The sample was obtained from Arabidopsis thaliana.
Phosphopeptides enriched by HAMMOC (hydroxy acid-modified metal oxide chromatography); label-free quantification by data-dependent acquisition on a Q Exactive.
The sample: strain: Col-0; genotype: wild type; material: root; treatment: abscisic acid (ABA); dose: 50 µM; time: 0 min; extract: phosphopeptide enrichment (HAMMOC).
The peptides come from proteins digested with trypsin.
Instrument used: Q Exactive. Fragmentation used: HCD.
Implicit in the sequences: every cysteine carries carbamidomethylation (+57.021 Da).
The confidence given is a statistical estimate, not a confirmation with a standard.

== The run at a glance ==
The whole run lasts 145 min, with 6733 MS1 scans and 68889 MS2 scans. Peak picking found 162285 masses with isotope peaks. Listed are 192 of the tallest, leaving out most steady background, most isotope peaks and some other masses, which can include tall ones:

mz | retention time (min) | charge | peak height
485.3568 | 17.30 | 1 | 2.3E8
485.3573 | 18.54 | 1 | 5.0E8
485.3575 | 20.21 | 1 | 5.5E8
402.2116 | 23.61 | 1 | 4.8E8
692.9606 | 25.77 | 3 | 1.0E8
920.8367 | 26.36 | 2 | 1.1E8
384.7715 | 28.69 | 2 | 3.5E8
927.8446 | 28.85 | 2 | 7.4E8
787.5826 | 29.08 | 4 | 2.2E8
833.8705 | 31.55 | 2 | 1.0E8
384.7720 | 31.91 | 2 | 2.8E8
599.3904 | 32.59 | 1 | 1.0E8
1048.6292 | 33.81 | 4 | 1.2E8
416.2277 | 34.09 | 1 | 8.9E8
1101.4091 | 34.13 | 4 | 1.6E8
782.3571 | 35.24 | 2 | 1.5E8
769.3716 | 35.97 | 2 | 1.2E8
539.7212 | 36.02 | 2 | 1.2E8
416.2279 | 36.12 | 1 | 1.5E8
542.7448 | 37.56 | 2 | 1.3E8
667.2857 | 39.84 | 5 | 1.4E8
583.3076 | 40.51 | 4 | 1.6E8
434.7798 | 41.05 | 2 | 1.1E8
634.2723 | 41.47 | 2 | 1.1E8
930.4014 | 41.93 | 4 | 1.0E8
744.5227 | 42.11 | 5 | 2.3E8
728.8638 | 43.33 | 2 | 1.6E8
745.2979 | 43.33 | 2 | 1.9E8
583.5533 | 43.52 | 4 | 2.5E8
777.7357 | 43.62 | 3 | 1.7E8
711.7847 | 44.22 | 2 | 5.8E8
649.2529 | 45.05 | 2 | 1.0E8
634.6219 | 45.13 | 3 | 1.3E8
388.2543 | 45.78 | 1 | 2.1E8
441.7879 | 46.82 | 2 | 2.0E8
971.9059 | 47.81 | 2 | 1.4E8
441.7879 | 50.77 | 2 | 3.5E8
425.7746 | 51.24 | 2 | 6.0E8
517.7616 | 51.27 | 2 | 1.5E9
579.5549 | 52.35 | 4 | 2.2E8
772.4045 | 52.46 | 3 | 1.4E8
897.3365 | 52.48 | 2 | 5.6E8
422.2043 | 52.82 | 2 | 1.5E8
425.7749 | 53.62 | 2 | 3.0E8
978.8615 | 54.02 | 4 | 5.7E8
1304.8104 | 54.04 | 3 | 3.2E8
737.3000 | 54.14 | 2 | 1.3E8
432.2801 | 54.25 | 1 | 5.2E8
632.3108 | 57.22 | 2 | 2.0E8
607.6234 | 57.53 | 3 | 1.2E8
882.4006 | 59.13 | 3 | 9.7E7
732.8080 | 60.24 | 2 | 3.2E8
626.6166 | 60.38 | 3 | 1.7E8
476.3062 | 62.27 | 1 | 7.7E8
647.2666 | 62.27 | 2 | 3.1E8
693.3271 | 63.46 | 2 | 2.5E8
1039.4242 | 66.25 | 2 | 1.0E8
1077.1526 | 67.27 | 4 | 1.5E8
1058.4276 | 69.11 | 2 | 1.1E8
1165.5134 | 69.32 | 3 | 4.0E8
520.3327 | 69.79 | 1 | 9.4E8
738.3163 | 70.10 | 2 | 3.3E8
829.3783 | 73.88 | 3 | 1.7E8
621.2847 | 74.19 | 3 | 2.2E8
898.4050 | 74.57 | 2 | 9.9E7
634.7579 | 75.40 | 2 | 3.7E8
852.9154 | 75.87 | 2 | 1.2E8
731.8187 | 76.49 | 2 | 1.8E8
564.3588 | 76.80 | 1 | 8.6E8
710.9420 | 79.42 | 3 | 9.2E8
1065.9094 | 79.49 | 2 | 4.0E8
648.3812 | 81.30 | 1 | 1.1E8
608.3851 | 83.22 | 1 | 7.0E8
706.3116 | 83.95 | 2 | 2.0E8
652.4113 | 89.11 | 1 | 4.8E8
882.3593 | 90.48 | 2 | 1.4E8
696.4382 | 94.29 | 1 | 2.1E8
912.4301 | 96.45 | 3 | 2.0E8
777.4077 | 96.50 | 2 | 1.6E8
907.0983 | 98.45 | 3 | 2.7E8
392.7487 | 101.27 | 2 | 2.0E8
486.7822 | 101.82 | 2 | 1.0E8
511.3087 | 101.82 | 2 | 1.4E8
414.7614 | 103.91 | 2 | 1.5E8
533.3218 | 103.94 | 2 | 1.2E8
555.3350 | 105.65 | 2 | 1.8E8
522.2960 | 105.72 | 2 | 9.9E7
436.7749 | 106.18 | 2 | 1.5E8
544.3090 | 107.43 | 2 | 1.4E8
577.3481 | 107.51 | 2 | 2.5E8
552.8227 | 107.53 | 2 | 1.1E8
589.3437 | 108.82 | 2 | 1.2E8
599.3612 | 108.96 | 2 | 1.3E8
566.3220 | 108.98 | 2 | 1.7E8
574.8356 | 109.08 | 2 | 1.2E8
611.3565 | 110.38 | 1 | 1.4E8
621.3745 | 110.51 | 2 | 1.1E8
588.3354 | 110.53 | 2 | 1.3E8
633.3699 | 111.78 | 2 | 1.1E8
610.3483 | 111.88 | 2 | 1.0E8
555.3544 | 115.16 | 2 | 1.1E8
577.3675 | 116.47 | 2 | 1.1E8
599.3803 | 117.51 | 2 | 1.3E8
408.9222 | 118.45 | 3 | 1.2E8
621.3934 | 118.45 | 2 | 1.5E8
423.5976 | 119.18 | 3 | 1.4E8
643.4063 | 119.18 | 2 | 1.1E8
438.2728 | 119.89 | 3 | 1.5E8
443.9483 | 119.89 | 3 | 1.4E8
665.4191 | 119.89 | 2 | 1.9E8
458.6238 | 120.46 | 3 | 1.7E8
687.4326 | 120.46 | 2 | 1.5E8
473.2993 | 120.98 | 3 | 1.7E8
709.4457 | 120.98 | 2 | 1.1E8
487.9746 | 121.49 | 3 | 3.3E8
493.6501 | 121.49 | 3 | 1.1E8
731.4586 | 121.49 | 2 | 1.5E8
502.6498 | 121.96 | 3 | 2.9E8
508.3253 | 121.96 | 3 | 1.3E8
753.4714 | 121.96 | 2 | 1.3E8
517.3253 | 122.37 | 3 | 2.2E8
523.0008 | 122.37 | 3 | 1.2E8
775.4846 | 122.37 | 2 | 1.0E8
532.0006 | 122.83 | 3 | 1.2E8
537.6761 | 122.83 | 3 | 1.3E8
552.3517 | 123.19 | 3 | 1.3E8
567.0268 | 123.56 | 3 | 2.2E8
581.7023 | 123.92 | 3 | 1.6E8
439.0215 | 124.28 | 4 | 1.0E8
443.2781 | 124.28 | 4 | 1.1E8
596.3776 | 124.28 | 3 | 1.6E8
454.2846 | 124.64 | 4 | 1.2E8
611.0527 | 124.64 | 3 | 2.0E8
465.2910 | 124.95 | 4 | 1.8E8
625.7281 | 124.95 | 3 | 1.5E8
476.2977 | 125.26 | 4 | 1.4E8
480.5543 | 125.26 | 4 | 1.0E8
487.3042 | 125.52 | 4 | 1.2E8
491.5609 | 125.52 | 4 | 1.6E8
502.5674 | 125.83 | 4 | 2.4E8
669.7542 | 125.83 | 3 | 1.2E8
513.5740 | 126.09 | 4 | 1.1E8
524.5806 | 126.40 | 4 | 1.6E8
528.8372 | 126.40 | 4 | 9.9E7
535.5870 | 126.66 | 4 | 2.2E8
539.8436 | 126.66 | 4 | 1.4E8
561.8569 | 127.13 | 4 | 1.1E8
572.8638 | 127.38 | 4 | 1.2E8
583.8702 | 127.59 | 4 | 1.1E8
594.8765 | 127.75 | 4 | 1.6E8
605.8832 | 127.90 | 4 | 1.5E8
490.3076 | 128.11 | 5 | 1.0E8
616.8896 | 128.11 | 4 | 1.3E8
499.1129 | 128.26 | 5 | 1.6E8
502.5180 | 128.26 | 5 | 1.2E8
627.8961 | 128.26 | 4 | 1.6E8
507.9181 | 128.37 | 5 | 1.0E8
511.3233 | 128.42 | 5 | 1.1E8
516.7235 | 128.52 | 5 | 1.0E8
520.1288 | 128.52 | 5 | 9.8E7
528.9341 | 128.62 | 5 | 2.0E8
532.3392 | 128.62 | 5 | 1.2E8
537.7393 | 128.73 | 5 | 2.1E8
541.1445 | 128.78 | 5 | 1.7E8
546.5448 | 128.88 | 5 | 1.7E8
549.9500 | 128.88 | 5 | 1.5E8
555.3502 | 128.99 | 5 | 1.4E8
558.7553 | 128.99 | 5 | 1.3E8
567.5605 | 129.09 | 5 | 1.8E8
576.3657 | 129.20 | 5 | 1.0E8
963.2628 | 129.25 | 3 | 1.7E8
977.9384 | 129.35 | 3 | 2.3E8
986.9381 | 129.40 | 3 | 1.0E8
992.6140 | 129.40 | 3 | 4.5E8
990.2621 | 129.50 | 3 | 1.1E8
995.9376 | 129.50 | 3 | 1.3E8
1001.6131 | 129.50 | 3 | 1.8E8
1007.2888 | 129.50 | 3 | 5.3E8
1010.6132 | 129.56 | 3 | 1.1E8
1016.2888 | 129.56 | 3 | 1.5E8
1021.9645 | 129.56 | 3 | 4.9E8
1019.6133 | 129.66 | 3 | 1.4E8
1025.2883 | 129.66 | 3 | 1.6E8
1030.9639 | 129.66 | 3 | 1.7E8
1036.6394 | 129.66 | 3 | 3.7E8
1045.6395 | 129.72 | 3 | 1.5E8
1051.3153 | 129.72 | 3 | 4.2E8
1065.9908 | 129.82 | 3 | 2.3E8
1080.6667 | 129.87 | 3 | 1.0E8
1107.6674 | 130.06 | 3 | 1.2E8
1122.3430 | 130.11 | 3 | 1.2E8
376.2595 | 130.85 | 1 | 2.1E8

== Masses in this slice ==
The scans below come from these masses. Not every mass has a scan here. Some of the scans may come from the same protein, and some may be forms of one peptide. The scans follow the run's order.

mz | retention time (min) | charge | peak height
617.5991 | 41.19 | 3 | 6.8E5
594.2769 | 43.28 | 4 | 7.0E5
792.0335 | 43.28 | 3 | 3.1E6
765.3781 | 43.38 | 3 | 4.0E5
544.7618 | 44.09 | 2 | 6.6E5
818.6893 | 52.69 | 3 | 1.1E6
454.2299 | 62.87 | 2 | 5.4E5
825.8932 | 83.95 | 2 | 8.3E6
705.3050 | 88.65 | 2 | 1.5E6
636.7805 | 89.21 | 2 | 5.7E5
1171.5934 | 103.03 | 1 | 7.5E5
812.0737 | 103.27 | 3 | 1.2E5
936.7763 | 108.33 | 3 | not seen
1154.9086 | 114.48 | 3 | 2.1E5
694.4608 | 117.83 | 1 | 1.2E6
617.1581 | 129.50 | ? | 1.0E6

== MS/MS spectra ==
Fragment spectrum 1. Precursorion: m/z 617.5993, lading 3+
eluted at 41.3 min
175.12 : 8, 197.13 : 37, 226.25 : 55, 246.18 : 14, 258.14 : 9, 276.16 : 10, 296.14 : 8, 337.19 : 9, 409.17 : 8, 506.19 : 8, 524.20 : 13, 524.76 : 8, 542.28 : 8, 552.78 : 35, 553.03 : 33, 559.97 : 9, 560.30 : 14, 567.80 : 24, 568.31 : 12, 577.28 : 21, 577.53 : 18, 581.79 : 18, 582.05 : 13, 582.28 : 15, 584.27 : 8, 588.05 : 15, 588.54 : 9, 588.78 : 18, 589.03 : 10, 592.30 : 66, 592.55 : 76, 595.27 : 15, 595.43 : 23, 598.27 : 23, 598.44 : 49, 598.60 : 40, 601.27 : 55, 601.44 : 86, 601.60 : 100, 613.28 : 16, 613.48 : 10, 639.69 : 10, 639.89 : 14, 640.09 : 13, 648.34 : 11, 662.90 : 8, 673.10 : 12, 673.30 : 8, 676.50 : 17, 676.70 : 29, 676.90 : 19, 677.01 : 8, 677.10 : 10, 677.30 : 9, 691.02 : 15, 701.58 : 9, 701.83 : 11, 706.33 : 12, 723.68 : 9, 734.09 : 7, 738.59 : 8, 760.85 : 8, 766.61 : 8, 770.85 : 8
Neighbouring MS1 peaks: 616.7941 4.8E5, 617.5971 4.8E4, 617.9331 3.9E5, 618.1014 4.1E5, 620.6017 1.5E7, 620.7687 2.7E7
Sequence: unknown

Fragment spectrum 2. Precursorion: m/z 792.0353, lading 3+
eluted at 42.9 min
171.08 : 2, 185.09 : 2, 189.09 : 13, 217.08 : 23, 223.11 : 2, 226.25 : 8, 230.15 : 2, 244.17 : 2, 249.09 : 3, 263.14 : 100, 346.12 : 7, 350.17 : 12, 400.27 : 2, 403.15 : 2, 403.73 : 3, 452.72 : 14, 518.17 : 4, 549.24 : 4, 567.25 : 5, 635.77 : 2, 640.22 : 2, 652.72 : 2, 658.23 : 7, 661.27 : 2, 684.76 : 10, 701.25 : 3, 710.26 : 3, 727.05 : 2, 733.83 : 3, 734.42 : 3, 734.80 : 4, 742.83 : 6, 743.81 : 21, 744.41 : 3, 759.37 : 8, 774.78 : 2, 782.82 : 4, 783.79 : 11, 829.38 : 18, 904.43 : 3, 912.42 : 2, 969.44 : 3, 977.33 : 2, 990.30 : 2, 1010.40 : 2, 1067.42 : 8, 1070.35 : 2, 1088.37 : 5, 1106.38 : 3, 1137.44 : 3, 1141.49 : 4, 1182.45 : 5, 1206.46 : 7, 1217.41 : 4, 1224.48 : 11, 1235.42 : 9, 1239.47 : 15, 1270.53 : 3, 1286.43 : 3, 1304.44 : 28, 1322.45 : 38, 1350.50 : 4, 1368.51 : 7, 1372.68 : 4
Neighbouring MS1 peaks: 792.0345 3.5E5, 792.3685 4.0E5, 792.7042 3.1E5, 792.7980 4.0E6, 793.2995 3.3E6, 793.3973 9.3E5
Sequence: S[Phospho]YTKPLQAAANSGTPPET[Phospho]PKR, 0.40 or SYT[Phospho]KPLQAAANSGTPPET[Phospho]PKR, 0.05 or SYTKPLQAAANSGT[Phospho]PPET[Phospho]PKR, 0.05 or another sequence or form, 0.50
The site of the modification is ambiguous.
Assigned peaks, assuming the first:
| m/z | ion |
|---|---|
| 400.27 | y(3) |
| 904.43 | y(7) |
| 452.72 | y(7)²⁺ |
| 969.44 | b(8) |
| 403.73 | y(7)-H3PO4²⁺ |
| 1372.68 | b(14)-H3PO4 |
| 759.37 | p-H3PO4³⁺ |

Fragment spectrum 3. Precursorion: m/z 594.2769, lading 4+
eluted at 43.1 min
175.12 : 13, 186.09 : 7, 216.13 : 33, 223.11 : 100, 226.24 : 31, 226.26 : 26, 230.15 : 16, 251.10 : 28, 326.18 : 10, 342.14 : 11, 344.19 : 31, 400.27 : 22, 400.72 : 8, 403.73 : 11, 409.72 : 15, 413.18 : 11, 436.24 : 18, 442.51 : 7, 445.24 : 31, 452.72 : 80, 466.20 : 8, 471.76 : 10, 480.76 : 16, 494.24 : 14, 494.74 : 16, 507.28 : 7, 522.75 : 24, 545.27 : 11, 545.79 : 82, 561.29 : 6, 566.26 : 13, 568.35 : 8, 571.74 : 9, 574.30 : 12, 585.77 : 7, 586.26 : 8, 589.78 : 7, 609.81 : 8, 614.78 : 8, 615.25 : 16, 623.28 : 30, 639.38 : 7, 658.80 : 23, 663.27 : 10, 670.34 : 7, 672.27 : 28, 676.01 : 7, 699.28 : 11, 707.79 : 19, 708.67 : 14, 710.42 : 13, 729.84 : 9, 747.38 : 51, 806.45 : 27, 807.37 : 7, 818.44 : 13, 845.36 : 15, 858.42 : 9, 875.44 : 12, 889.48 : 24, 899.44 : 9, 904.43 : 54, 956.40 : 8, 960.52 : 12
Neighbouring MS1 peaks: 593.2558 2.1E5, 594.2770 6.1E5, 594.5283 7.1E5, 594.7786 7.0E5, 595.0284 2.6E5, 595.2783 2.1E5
Sequence: SYTKPLQAAANSGT[Phospho]PPET[Phospho]PKR, 0.99
Assigned peaks:
| m/z | ion |
|---|---|
| 175.12 | y(1) |
| 400.27 | y(3) |
| 807.37 | y(6) |
| 904.43 | y(7) |
| 452.72 | y(7)²⁺ |
| 571.74 | y(9)²⁺ |
| 615.25 | y(10)²⁺ |
| 672.27 | y(11)²⁺ |
| 707.79 | y(12)²⁺ |
| 708.67 | y(19)³⁺ |
| 251.10 | b(2) |
| 818.44 | b(7) |
| 409.72 | b(7)²⁺ |
| 889.48 | b(8) |
| 445.24 | b(8)²⁺ |
| 960.52 | b(9) |
| 480.76 | b(9)²⁺ |
| 806.45 | y(7)-H3PO4 |
| 403.73 | y(7)-H3PO4²⁺ |
| 494.24 | y(8)-H3PO4²⁺ |
| 522.75 | y(9)-H3PO4²⁺ |
| 566.26 | y(10)-H3PO4²⁺ |
| 623.28 | y(11)-H3PO4²⁺ |
| 663.27 | y(11)-H2O²⁺ |
| 658.80 | y(12)-H3PO4²⁺ |
| 699.28 | y(12)-NH3²⁺ |
| 729.84 | y(14)-H3PO4²⁺ |
| 400.72 | b(7)-H2O²⁺ |
| 436.24 | b(8)-H2O²⁺ |
| 471.76 | b(9)-H2O²⁺ |
| 507.28 | b(10)-H2O²⁺ |
| 223.11 | a(2) |
| 589.78 | p-H2O⁴⁺ |
| 186.09 | AN internal |
| 230.15 | TK internal |
| 494.74 | y(8)-H3PO4²⁺ 13C |

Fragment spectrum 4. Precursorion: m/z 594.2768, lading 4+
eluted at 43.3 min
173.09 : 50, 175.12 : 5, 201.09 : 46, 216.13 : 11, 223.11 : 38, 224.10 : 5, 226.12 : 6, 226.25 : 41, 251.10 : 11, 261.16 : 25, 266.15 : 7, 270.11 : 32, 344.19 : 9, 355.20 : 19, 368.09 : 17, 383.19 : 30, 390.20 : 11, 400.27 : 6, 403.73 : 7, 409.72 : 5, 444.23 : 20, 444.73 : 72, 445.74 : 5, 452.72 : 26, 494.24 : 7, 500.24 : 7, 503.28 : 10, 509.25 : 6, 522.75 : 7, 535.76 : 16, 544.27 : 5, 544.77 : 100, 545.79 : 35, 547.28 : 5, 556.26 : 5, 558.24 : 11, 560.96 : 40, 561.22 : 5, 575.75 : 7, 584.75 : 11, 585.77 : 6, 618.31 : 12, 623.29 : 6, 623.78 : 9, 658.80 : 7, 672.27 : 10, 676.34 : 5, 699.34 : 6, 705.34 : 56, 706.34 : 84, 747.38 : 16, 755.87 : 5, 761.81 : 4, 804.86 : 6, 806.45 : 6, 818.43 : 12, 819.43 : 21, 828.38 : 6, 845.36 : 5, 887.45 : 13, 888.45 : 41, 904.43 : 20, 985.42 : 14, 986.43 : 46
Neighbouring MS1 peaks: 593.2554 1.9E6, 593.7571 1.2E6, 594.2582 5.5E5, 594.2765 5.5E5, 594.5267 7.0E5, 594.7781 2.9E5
The same precursor as scan 3 and at about the same time. Shared peaks include that scan's b(2), b(7), b(7)²⁺, y(1), y(3), y(7), y(7)²⁺ and y(11)²⁺.
Sequence: SYTKPLQAAANSGT[Phospho]PPET[Phospho]PKR, 0.95 or SYTKPLQAAANS[Phospho]GTPPET[Phospho]PKR, 0.05
The site of the modification is ambiguous.
Assigned peaks, assuming the first:
| m/z | ion |
|---|---|
| 175.12 | y(1) |
| 400.27 | y(3) |
| 904.43 | y(7) |
| 452.72 | y(7)²⁺ |
| 672.27 | y(11)²⁺ |
| 251.10 | b(2) |
| 818.43 | b(7) |
| 409.72 | b(7)²⁺ |
| 806.45 | y(7)-H3PO4 |
| 403.73 | y(7)-H3PO4²⁺ |
| 494.24 | y(8)-H3PO4²⁺ |
| 522.75 | y(9)-H3PO4²⁺ |
| 623.29 | y(11)-H3PO4²⁺ |
| 658.80 | y(12)-H3PO4²⁺ |
| 223.11 | a(2) |
| 623.78 | y(11)-H3PO4²⁺ 13C |

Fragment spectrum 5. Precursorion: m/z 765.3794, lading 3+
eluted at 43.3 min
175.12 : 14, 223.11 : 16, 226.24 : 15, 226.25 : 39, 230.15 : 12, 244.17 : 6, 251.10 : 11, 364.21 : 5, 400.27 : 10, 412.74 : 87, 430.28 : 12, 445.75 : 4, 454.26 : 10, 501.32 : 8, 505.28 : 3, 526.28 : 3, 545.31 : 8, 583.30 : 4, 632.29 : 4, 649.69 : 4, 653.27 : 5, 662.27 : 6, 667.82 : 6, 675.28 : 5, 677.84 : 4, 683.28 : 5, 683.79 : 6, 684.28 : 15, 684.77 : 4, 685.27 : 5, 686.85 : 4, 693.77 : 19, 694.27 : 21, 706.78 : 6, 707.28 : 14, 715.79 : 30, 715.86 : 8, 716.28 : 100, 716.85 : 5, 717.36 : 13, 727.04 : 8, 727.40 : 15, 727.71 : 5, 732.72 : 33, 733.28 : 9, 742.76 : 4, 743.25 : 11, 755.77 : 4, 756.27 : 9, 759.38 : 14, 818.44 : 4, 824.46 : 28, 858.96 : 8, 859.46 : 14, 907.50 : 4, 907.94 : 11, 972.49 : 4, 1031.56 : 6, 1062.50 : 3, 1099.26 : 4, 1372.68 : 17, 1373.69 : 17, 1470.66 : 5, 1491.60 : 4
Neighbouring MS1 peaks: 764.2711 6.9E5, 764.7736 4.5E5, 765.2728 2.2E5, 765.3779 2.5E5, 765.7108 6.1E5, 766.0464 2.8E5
Against scan 4, this peptide measures about 79.96 Da lighter. Shared peaks include scan 4's b(2), b(7), y(1) and y(3). Moved by the same mass, divided by the ion's charge: that scan's y(7) to 824.46, y(7)²⁺ to 412.74, y(11)²⁺ to 632.29.
Sequence: SYTKPLQAAANSGT[Phospho]PPETPKR, 0.95
Assigned peaks:
| m/z | ion |
|---|---|
| 175.12 | y(1) |
| 400.27 | y(3) |
| 501.32 | y(4) |
| 727.40 | y(6) |
| 364.21 | y(6)²⁺ |
| 824.46 | y(7) |
| 412.74 | y(7)²⁺ |
| 1062.50 | y(9) |
| 632.29 | y(11)²⁺ |
| 907.94 | y(17)²⁺ |
| 251.10 | b(2) |
| 818.44 | b(7) |
| 1031.56 | b(10) |
| 1470.66 | b(14) |
| 907.50 | y(8)-H3PO4 |
| 454.26 | y(8)-H3PO4²⁺ |
| 526.28 | y(10)-H3PO4²⁺ |
| 583.30 | y(11)-H3PO4²⁺ |
| 858.96 | y(17)-H3PO4²⁺ |
| 1372.68 | b(14)-H3PO4 |
| 686.85 | b(14)-H3PO4²⁺ |
| 223.11 | a(2) |
| 732.72 | p-H3PO4³⁺ |
| 759.38 | p-H2O³⁺ |
| 230.15 | TK internal |
| 859.46 | y(17)-H3PO4²⁺ 13C |
| 1373.69 | b(14)-H3PO4 13C |

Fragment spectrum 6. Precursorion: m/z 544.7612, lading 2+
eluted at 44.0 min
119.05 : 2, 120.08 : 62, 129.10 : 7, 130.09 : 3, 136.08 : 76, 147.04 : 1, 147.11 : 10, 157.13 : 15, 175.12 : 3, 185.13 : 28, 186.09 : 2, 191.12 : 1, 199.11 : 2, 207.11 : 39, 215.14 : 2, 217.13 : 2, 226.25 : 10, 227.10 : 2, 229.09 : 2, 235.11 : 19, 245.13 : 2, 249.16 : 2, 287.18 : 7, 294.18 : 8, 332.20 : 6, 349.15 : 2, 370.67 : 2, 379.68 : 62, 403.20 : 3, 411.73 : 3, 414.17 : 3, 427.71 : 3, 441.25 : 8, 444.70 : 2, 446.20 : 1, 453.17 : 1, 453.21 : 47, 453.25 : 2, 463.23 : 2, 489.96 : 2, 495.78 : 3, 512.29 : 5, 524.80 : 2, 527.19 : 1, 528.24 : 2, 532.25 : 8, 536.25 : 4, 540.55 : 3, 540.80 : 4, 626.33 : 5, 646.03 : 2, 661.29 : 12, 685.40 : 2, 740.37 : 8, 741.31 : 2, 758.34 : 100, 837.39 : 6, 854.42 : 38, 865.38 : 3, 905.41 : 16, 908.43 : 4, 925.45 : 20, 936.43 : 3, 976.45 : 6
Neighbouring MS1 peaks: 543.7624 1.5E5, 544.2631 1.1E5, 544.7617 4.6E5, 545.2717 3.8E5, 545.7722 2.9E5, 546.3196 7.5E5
Sequence: YANNNAFFK, 0.99
Assigned peaks:
| m/z | ion |
|---|---|
| 147.11 | y(1) |
| 294.18 | y(2) |
| 441.25 | y(3) |
| 512.29 | y(4) |
| 626.33 | y(5) |
| 740.37 | y(6) |
| 854.42 | y(7) |
| 427.71 | y(7)²⁺ |
| 925.45 | y(8) |
| 463.23 | y(8)²⁺ |
| 235.11 | b(2) |
| 349.15 | b(3) |
| 129.10 | y(1)-H2O |
| 130.09 | y(1)-NH3 |
| 837.39 | y(7)-NH3 |
| 908.43 | y(8)-NH3 |
| 207.11 | a(2) |
| 536.25 | p-NH3²⁺ |
| 186.09 | AN internal |
| 229.09 | NN internal |
| 414.17 | ANNN internal |
| 120.08 | imm(F) |
| 136.08 | imm(Y) |

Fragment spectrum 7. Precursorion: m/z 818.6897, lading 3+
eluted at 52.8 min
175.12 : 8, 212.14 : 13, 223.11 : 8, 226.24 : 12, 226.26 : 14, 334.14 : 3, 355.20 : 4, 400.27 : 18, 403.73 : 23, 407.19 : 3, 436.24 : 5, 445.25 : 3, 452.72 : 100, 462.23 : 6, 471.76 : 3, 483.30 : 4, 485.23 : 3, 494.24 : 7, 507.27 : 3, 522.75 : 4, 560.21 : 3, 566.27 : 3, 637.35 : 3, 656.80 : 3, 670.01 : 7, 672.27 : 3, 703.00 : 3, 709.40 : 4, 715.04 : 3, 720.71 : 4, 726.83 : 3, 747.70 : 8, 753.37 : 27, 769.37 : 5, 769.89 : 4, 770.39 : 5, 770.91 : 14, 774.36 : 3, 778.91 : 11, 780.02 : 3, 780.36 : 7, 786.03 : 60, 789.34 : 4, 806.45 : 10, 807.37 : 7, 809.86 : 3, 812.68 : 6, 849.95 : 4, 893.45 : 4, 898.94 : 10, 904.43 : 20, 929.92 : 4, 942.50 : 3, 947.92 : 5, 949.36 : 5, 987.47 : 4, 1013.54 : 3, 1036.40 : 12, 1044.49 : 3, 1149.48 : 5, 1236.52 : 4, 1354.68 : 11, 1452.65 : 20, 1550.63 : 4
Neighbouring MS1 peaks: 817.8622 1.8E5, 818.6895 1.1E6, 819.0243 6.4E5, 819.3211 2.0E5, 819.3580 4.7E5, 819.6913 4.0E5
Relative to scan 3, this peptide measures about 79.97 Da heavier. The peaks in common include that scan's y(1), y(3), y(6), y(7), y(7)²⁺ and y(11)²⁺. Shifted by that mass, divided by the ion's charge: that scan's b(8)²⁺ to 485.23.
Sequence: S[Phospho]YTKPLQAAANSGT[Phospho]PPET[Phospho]PKR, 0.90 or SYT[Phospho]KPLQAAANSGT[Phospho]PPET[Phospho]PKR, 0.10
The site of the modification is ambiguous.
Assigned peaks, assuming the first:
| m/z | ion |
|---|---|
| 175.12 | y(1) |
| 400.27 | y(3) |
| 807.37 | y(6) |
| 904.43 | y(7) |
| 452.72 | y(7)²⁺ |
| 672.27 | y(11)²⁺ |
| 947.92 | y(17)²⁺ |
| 560.21 | b(4) |
| 485.23 | b(8)²⁺ |
| 656.80 | b(12)²⁺ |
| 1550.63 | b(14) |
| 483.30 | y(4)-H3PO4 |
| 709.40 | y(6)-H3PO4 |
| 355.20 | y(6)-H3PO4²⁺ |
| 806.45 | y(7)-H3PO4 |
| 403.73 | y(7)-H3PO4²⁺ |
| 987.47 | y(8)-H3PO4 |
| 494.24 | y(8)-H3PO4²⁺ |
| 1044.49 | y(9)-H3PO4 |
| 522.75 | y(9)-H3PO4²⁺ |
| 566.27 | y(10)-H3PO4²⁺ |
| 898.94 | y(17)-H3PO4²⁺ |
| 334.14 | b(3)-H3PO4 |
| 462.23 | b(4)-H3PO4 |
| 436.24 | b(8)-H3PO4²⁺ |
| 942.50 | b(9)-H3PO4 |
| 471.76 | b(9)-H3PO4²⁺ |
| 1013.54 | b(10)-H3PO4 |
| 507.27 | b(10)-H3PO4²⁺ |
| 1452.65 | b(14)-H3PO4 |
| 726.83 | b(14)-H3PO4²⁺ |
| 786.03 | p-H3PO4³⁺ |
| 812.68 | p-H2O³⁺ |

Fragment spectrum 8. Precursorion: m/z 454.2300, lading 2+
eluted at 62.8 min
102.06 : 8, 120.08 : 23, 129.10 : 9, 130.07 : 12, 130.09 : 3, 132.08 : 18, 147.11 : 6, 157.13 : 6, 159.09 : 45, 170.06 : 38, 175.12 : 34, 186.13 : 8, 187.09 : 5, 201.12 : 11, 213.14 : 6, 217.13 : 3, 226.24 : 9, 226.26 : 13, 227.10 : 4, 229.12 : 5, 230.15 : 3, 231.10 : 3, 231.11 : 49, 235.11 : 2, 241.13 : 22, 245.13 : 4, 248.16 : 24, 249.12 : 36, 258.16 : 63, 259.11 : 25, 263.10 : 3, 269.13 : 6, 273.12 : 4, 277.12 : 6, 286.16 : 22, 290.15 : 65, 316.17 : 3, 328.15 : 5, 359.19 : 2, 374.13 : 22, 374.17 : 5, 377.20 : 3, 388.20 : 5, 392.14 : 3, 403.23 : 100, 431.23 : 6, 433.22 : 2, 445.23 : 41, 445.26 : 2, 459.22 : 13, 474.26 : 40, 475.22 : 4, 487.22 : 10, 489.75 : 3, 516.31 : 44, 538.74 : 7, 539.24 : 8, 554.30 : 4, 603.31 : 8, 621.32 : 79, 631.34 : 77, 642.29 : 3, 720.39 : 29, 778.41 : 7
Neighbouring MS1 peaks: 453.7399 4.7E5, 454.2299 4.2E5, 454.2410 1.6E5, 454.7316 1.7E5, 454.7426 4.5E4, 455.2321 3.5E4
Sequence: EFDLIDR, 0.95
Assigned peaks:
| m/z | ion |
|---|---|
| 175.12 | y(1) |
| 290.15 | y(2) |
| 403.23 | y(3) |
| 516.31 | y(4) |
| 631.34 | y(5) |
| 316.17 | y(5)²⁺ |
| 778.41 | y(6) |
| 277.12 | b(2) |
| 392.14 | b(3) |
| 273.12 | y(2)-NH3 |
| 259.11 | b(2)-H2O |
| 374.13 | b(3)-H2O |
| 487.22 | b(4)-H2O |
| 102.06 | a(1) |
| 249.12 | a(2) |
| 445.23 | p-H2O²⁺ |
| 201.12 | DL-CO internal |
| 229.12 | DL internal |
| 235.11 | FD-CO internal |
| 263.10 | FD internal |
| 120.08 | imm(F) |
Further peaks fit a co-eluting peptide: WVFPETK, charge 2, m/z 453.74; its peaks: y(1) 147.11, y(2) 248.16, b(2) 286.16, y(3) 377.20, b(3) 433.22, y(4) 474.26, y(5) 621.32, y(6) 720.39

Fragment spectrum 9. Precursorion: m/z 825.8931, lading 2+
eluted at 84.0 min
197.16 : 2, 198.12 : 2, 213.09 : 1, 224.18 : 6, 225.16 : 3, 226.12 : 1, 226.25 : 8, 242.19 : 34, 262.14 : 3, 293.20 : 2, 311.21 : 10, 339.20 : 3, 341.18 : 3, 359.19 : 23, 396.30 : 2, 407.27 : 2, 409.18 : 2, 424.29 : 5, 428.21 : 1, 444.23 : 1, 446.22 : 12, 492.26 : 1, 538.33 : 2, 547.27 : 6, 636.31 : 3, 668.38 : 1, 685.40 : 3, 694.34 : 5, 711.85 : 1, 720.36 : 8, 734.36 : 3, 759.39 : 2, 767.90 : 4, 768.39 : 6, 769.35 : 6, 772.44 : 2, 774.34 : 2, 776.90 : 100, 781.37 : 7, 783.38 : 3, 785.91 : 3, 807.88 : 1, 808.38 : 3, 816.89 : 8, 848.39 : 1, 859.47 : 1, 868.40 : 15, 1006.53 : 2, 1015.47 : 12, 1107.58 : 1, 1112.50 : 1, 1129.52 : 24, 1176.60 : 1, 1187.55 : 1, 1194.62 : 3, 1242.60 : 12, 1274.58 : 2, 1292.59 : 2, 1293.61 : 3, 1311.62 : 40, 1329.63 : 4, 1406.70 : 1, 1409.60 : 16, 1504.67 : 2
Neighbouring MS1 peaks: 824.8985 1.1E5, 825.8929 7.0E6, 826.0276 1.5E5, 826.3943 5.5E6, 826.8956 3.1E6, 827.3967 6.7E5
Sequence: LKS[Phospho]INFSSFTSPDK, 0.99
Assigned peaks:
| m/z | ion |
|---|---|
| 262.14 | y(2) |
| 359.19 | y(3) |
| 446.22 | y(4) |
| 547.27 | y(5) |
| 694.34 | y(6) |
| 781.37 | y(7) |
| 868.40 | y(8) |
| 1015.47 | y(9) |
| 1129.52 | y(10) |
| 1242.60 | y(11) |
| 1409.60 | y(12) |
| 769.35 | y(13)²⁺ |
| 242.19 | b(2) |
| 409.18 | b(3) |
| 636.31 | b(5) |
| 783.38 | b(6) |
| 1292.59 | b(11) |
| 1504.67 | b(13) |
| 341.18 | y(3)-H2O |
| 428.21 | y(4)-H2O |
| 1311.62 | y(12)-H3PO4 |
| 720.36 | y(13)-H3PO4²⁺ |
| 224.18 | b(2)-H2O |
| 225.16 | b(2)-NH3 |
| 311.21 | b(3)-H3PO4 |
| 424.29 | b(4)-H3PO4 |
| 538.33 | b(5)-H3PO4 |
| 685.40 | b(6)-H3PO4 |
| 772.44 | b(7)-H3PO4 |
| 859.47 | b(8)-H3PO4 |
| 1006.53 | b(9)-H3PO4 |
| 1107.58 | b(10)-H3PO4 |
| 1187.55 | b(10)-H2O |
| 1194.62 | b(11)-H3PO4 |
| 1274.58 | b(11)-H2O |
| 1406.70 | b(13)-H3PO4 |
| 776.90 | p-H3PO4²⁺ |
| 816.89 | p-H2O²⁺ |
| 213.09 | PD internal |

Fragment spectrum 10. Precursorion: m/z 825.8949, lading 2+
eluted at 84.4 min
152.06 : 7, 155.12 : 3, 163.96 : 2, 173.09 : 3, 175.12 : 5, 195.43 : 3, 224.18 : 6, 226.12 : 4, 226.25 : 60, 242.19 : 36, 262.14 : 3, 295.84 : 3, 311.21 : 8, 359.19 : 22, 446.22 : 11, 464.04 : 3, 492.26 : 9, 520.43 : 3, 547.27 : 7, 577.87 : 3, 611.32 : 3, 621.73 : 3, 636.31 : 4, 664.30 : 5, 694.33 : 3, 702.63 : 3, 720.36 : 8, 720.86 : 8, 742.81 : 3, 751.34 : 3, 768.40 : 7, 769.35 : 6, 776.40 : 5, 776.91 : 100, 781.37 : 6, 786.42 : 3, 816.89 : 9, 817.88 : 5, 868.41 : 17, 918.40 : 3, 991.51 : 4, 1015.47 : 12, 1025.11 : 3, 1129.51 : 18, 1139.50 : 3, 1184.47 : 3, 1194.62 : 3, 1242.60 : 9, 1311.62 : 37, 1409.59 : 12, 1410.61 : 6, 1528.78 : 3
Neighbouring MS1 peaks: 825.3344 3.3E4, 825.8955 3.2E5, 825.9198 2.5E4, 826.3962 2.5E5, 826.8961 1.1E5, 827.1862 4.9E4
The same precursor as scan 9 and at about the same time. Shared peaks include that scan's y(6), y(7), y(8), y(9), y(10), y(11), y(12) and y(13)²⁺.
Sequence: LKS[Phospho]INFSSFTSPDK, 0.99
Assigned peaks:
| m/z | ion |
|---|---|
| 262.14 | y(2) |
| 359.19 | y(3) |
| 446.22 | y(4) |
| 547.27 | y(5) |
| 694.33 | y(6) |
| 781.37 | y(7) |
| 868.41 | y(8) |
| 1015.47 | y(9) |
| 1129.51 | y(10) |
| 1242.60 | y(11) |
| 1409.59 | y(12) |
| 769.35 | y(13)²⁺ |
| 242.19 | b(2) |
| 636.31 | b(5) |
| 1311.62 | y(12)-H3PO4 |
| 720.36 | y(13)-H3PO4²⁺ |
| 224.18 | b(2)-H2O |
| 311.21 | b(3)-H3PO4 |
| 1194.62 | b(11)-H3PO4 |
| 776.91 | p-H3PO4²⁺ |
| 816.89 | p-H2O²⁺ |
| 720.86 | y(13)-H3PO4²⁺ 13C |

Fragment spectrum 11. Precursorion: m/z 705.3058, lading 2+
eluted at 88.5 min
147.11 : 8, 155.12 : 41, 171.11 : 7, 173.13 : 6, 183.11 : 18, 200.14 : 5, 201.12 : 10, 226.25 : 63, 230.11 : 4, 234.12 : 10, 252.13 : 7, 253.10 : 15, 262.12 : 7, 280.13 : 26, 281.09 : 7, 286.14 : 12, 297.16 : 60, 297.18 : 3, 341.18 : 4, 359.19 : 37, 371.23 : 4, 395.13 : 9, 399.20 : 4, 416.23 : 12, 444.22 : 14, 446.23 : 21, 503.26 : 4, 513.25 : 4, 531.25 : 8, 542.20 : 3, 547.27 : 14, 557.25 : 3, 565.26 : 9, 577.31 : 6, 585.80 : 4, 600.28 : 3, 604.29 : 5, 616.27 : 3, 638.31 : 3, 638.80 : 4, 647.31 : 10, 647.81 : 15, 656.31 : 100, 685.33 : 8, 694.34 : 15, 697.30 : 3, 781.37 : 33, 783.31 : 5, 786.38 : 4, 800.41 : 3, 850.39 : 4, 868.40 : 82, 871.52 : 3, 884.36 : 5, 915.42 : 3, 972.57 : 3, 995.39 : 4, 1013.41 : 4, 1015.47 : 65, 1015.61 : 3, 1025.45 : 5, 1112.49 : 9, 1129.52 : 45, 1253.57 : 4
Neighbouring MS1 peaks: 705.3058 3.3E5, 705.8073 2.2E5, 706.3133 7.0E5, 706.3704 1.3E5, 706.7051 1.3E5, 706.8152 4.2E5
Relative to scan 9, this peptide measures about 241.17 Da lighter. Recurring here: scan 9's y(3), y(4), y(5), y(6), y(7), y(8), y(9) and y(10). Shifted by that mass: that scan's b(5) to 395.13 (b(3) here), b(6) to 542.20 (b(4) here).
Sequence: S[Phospho]INFSSFTSPDK, 0.99
Assigned peaks:
| m/z | ion |
|---|---|
| 147.11 | y(1) |
| 359.19 | y(3) |
| 446.23 | y(4) |
| 547.27 | y(5) |
| 694.34 | y(6) |
| 781.37 | y(7) |
| 868.40 | y(8) |
| 1015.47 | y(9) |
| 1129.52 | y(10) |
| 565.26 | y(10)²⁺ |
| 281.09 | b(2) |
| 395.13 | b(3) |
| 542.20 | b(4) |
| 341.18 | y(3)-H2O |
| 850.39 | y(8)-H2O |
| 1112.49 | y(10)-NH3 |
| 183.11 | b(2)-H3PO4 |
| 297.16 | b(3)-H3PO4 |
| 444.22 | b(4)-H3PO4 |
| 531.25 | b(5)-H3PO4 |
| 253.10 | a(2) |
| 656.31 | p-H3PO4²⁺ |
| 234.12 | NF-CO internal |
| 262.12 | NF internal |
| 286.14 | TSP internal |

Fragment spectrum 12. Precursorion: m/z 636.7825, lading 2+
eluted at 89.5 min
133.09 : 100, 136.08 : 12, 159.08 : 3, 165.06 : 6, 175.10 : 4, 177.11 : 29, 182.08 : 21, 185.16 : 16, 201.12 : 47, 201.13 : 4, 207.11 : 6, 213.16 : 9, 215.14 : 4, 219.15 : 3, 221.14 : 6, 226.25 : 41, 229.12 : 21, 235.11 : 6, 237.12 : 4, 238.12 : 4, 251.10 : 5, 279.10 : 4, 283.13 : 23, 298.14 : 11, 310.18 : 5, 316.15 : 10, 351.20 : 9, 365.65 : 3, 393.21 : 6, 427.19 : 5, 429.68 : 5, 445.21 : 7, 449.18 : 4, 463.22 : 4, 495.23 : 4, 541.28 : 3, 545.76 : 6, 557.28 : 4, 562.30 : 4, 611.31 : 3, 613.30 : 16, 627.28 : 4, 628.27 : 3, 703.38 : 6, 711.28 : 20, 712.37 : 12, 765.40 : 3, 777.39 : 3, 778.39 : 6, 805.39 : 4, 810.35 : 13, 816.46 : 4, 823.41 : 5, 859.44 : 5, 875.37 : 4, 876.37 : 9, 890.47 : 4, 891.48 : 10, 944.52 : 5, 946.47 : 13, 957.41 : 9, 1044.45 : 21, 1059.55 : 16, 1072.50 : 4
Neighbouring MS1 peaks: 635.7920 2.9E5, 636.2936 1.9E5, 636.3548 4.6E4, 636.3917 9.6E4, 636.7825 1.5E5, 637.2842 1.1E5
Sequence: DLSFVGYT[Phospho]YK, 0.99
Assigned peaks:
| m/z | ion |
|---|---|
| 310.18 | y(2) |
| 711.28 | y(5) |
| 810.35 | y(6) |
| 957.41 | y(7) |
| 1044.45 | y(8) |
| 229.12 | b(2) |
| 316.15 | b(3) |
| 463.22 | b(4) |
| 393.21 | y(3)-H3PO4 |
| 613.30 | y(5)-H3PO4 |
| 712.37 | y(6)-H3PO4 |
| 859.44 | y(7)-H3PO4 |
| 946.47 | y(8)-H3PO4 |
| 1059.55 | y(9)-H3PO4 |
| 298.14 | b(3)-H2O |
| 445.21 | b(4)-H2O |
| 201.12 | a(2) |
| 628.27 | p-NH3²⁺ |
| 136.08 | imm(Y) |

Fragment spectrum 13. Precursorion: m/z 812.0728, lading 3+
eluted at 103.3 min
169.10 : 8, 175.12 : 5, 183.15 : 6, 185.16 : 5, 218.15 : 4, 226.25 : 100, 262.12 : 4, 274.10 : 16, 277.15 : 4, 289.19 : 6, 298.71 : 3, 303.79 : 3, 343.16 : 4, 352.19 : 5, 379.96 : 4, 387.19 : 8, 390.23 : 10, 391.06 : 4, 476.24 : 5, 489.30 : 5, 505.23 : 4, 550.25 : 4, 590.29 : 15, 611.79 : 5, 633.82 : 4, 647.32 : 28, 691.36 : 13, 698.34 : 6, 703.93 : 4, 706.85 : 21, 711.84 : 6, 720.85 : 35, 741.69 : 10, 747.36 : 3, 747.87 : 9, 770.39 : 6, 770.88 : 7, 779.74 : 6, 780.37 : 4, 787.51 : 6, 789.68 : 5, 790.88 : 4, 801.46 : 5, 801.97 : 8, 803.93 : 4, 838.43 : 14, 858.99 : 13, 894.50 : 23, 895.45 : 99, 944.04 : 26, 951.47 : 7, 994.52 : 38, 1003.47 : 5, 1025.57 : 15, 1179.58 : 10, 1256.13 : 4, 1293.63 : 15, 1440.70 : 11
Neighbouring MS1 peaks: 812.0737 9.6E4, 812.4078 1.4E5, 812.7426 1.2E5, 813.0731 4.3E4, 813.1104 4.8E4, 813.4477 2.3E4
Sequence: APIQAHFGELDNFVGFSDVTAAK, 0.99
Assigned peaks:
| m/z | ion |
|---|---|
| 218.15 | y(2) |
| 289.19 | y(3) |
| 390.23 | y(4) |
| 489.30 | y(5) |
| 691.36 | y(7) |
| 838.43 | y(8) |
| 895.45 | y(9) |
| 994.52 | y(10) |
| 169.10 | b(2) |
| 951.47 | b(9) |
| 476.24 | b(9)²⁺ |
| 1179.58 | b(11) |
| 590.29 | b(11)²⁺ |
| 1293.63 | b(12) |
| 647.32 | b(12)²⁺ |
| 1440.70 | b(13) |
| 720.85 | b(13)²⁺ |
| 770.39 | b(14)²⁺ |
| 711.84 | b(13)-H2O²⁺ |
| 262.12 | NF internal |
| 343.16 | LDN internal |
| 387.19 | DVTA internal |
| 770.88 | b(14)²⁺ 13C |

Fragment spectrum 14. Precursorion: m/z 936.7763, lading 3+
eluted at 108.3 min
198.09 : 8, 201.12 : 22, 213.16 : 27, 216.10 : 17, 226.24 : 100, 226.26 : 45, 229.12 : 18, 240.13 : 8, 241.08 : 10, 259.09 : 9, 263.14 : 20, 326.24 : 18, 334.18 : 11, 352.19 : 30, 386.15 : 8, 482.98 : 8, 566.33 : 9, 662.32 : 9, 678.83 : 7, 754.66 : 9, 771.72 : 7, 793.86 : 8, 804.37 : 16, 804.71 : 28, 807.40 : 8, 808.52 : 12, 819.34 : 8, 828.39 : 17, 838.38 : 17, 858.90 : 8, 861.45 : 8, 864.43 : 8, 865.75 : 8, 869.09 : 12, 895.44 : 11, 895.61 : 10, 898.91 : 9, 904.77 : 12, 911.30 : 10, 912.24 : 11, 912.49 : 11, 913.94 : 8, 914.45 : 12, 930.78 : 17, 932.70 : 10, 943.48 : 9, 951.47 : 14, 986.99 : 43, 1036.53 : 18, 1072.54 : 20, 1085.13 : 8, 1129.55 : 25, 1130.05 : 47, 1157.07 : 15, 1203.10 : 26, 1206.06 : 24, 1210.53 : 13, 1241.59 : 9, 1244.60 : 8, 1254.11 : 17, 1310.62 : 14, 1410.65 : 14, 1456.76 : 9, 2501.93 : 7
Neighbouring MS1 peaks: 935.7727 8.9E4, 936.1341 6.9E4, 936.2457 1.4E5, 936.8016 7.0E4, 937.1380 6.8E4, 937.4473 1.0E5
Sequence: GMNTFDAVALLGAHTVGQGNCGLFSDR, 0.90
Assigned peaks:
| m/z | ion |
|---|---|
| 1210.53 | y(11) |
| 1410.65 | y(13) |
| 838.38 | y(16)²⁺ |
| 951.47 | y(18)²⁺ |
| 986.99 | y(19)²⁺ |
| 1036.53 | y(20)²⁺ |
| 1129.55 | y(22)²⁺ |
| 1203.10 | y(23)²⁺ |
| 1310.62 | y(25)²⁺ |
| 386.15 | b(4)-H2O |
| 819.34 | b(8)-NH3 |
| 1244.60 | b(13)-NH3 |
| 930.78 | p-H2O³⁺ |
| 1130.05 | y(22)²⁺ 13C |

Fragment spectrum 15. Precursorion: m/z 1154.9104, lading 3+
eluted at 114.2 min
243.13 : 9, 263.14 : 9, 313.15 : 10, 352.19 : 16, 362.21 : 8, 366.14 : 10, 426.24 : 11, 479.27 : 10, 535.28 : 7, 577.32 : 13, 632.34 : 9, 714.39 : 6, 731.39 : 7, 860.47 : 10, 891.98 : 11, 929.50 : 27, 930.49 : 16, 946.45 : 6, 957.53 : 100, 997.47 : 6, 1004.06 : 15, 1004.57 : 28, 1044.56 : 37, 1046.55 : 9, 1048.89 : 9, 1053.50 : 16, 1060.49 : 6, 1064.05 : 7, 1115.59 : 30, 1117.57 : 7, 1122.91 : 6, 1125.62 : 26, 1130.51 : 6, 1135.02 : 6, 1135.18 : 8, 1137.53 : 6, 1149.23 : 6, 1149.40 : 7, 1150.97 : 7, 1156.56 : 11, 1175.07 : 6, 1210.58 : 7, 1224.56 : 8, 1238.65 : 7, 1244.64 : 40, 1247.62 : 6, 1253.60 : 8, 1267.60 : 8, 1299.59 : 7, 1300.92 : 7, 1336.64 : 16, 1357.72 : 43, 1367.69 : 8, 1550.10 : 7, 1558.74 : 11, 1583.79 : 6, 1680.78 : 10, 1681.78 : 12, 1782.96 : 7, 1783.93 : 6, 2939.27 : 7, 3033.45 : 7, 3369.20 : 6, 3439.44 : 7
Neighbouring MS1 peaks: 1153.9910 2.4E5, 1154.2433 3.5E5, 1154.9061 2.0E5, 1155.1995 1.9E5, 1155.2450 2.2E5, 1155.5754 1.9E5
Sequence: IKSFNLY[Phospho]NYISQEPTNIIEASPPSVTVETK, 0.45 or IKS[Phospho]FNLYNYISQEPTNIIEASPPSVTVETK, 0.40
The site of the modification is ambiguous.
Assigned peaks, assuming the first:
| m/z | ion |
|---|---|
| 577.32 | y(5) |
| 860.47 | y(8) |
| 957.53 | y(9) |
| 479.27 | y(9)²⁺ |
| 1044.56 | y(10) |
| 1115.59 | y(11) |
| 1244.64 | y(12) |
| 1357.72 | y(13) |
| 1782.96 | y(17) |
| 891.98 | y(17)²⁺ |
| 1064.05 | y(20)²⁺ |
| 946.45 | b(7) |
| 1060.49 | b(8) |
| 1336.64 | b(10) |
| 1680.78 | b(13) |
| 1053.50 | b(17)²⁺ |
| 1253.60 | b(21)²⁺ |
| 1149.23 | p-NH3³⁺ |
| 243.13 | IE internal |
| 313.15 | PTN internal |
| 426.24 | PTNI internal |
| 1681.78 | b(13) 13C |

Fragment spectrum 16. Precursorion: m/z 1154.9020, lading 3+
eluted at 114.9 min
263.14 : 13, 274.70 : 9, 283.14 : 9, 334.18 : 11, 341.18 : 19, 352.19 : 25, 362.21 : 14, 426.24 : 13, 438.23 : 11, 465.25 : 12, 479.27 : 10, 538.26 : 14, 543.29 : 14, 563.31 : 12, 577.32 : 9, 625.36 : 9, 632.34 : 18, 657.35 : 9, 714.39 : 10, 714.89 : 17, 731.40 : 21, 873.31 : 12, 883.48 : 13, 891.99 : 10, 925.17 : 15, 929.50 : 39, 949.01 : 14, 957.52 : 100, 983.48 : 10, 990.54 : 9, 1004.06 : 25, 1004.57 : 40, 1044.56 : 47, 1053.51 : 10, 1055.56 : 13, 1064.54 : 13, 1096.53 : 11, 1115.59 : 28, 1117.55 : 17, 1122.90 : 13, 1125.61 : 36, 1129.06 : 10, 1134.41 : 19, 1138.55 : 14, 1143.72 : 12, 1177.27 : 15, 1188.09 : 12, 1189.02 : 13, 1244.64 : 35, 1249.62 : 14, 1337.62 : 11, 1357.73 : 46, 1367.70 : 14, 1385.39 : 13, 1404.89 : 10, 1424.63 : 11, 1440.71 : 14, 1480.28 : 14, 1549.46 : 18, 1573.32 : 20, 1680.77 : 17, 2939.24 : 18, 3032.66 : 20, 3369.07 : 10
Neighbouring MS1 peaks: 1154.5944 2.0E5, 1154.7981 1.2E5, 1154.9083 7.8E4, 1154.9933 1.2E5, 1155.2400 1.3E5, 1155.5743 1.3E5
Sequence: IKSFNLYNY[Phospho]ISQEPTNIIEASPPSVTVETK, 0.25 or IKSFNLY[Phospho]NYISQEPTNIIEASPPSVTVETK, 0.25 or IKS[Phospho]FNLYNYISQEPTNIIEASPPSVTVETK, 0.05 or another sequence or form, 0.45
The site of the modification is ambiguous.
Assigned peaks, assuming the first:
| m/z | ion |
|---|---|
| 577.32 | y(5) |
| 957.52 | y(9) |
| 479.27 | y(9)²⁺ |
| 1044.56 | y(10) |
| 1115.59 | y(11) |
| 1244.64 | y(12) |
| 1357.73 | y(13) |
| 891.99 | y(17)²⁺ |
| 1680.77 | b(13) |
| 1053.51 | b(17)²⁺ |
| 883.48 | y(17)-NH3²⁺ |
| 426.24 | PTNI internal |

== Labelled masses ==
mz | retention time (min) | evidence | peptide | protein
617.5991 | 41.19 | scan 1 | unknown | -
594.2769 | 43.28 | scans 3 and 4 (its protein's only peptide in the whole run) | SYTKPLQAAANSGT[Phospho]PPET[Phospho]PKR | KIN14U (rests on one peptide)
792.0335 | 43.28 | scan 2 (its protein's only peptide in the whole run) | S[Phospho]YTKPLQAAANSGTPPET[Phospho]PKR (only a guess) | KIN14U, if the peptide is right (rests on one peptide)
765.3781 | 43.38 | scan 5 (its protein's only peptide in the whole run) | SYTKPLQAAANSGT[Phospho]PPETPKR | KIN14U (rests on one peptide)
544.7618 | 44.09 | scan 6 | YANNNAFFK | PER57
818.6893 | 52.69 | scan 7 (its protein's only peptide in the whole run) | S[Phospho]YTKPLQAAANSGT[Phospho]PPET[Phospho]PKR (site uncertain) | KIN14U (rests on one peptide)
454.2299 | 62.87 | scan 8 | EFDLIDR | PER57
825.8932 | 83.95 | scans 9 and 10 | LKS[Phospho]INFSSFTSPDK | At2g26110 (O80986)
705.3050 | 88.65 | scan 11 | S[Phospho]INFSSFTSPDK | At2g26110 (O80986)
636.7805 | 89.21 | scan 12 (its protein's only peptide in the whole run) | DLSFVGYT[Phospho]YK | non-specific serine/threonine protein kinase (Q8GUH5) (rests on one peptide)
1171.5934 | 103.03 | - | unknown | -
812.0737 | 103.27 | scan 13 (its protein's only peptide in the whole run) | APIQAHFGELDNFVGFSDVTAAK | Alpha/beta-Hydrolases superfamily protein (A0A1P8AZN3) (rests on one peptide)
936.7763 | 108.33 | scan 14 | GMNTFDAVALLGAHTVGQGNCGLFSDR | PER57
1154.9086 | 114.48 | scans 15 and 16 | IKSFNLY[Phospho]NYISQEPTNIIEASPPSVTVETK (site uncertain) | At2g26110 (O80986)
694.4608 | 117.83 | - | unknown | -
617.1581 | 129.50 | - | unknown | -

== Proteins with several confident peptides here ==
- Scans 6, 8 and 14: 3 peptides of Peroxidase 57 (PER57, Q43729). These scans cover residues 94-100, 172-198 and 274-282 of its 313 residues.
- Scans 9, 10, 11 and 15: 3 peptides of At2g26110 (At2g26110, O80986). These scans cover residues 93-106 and 147-176 of its 309 residues. Scan 16 may belong here too.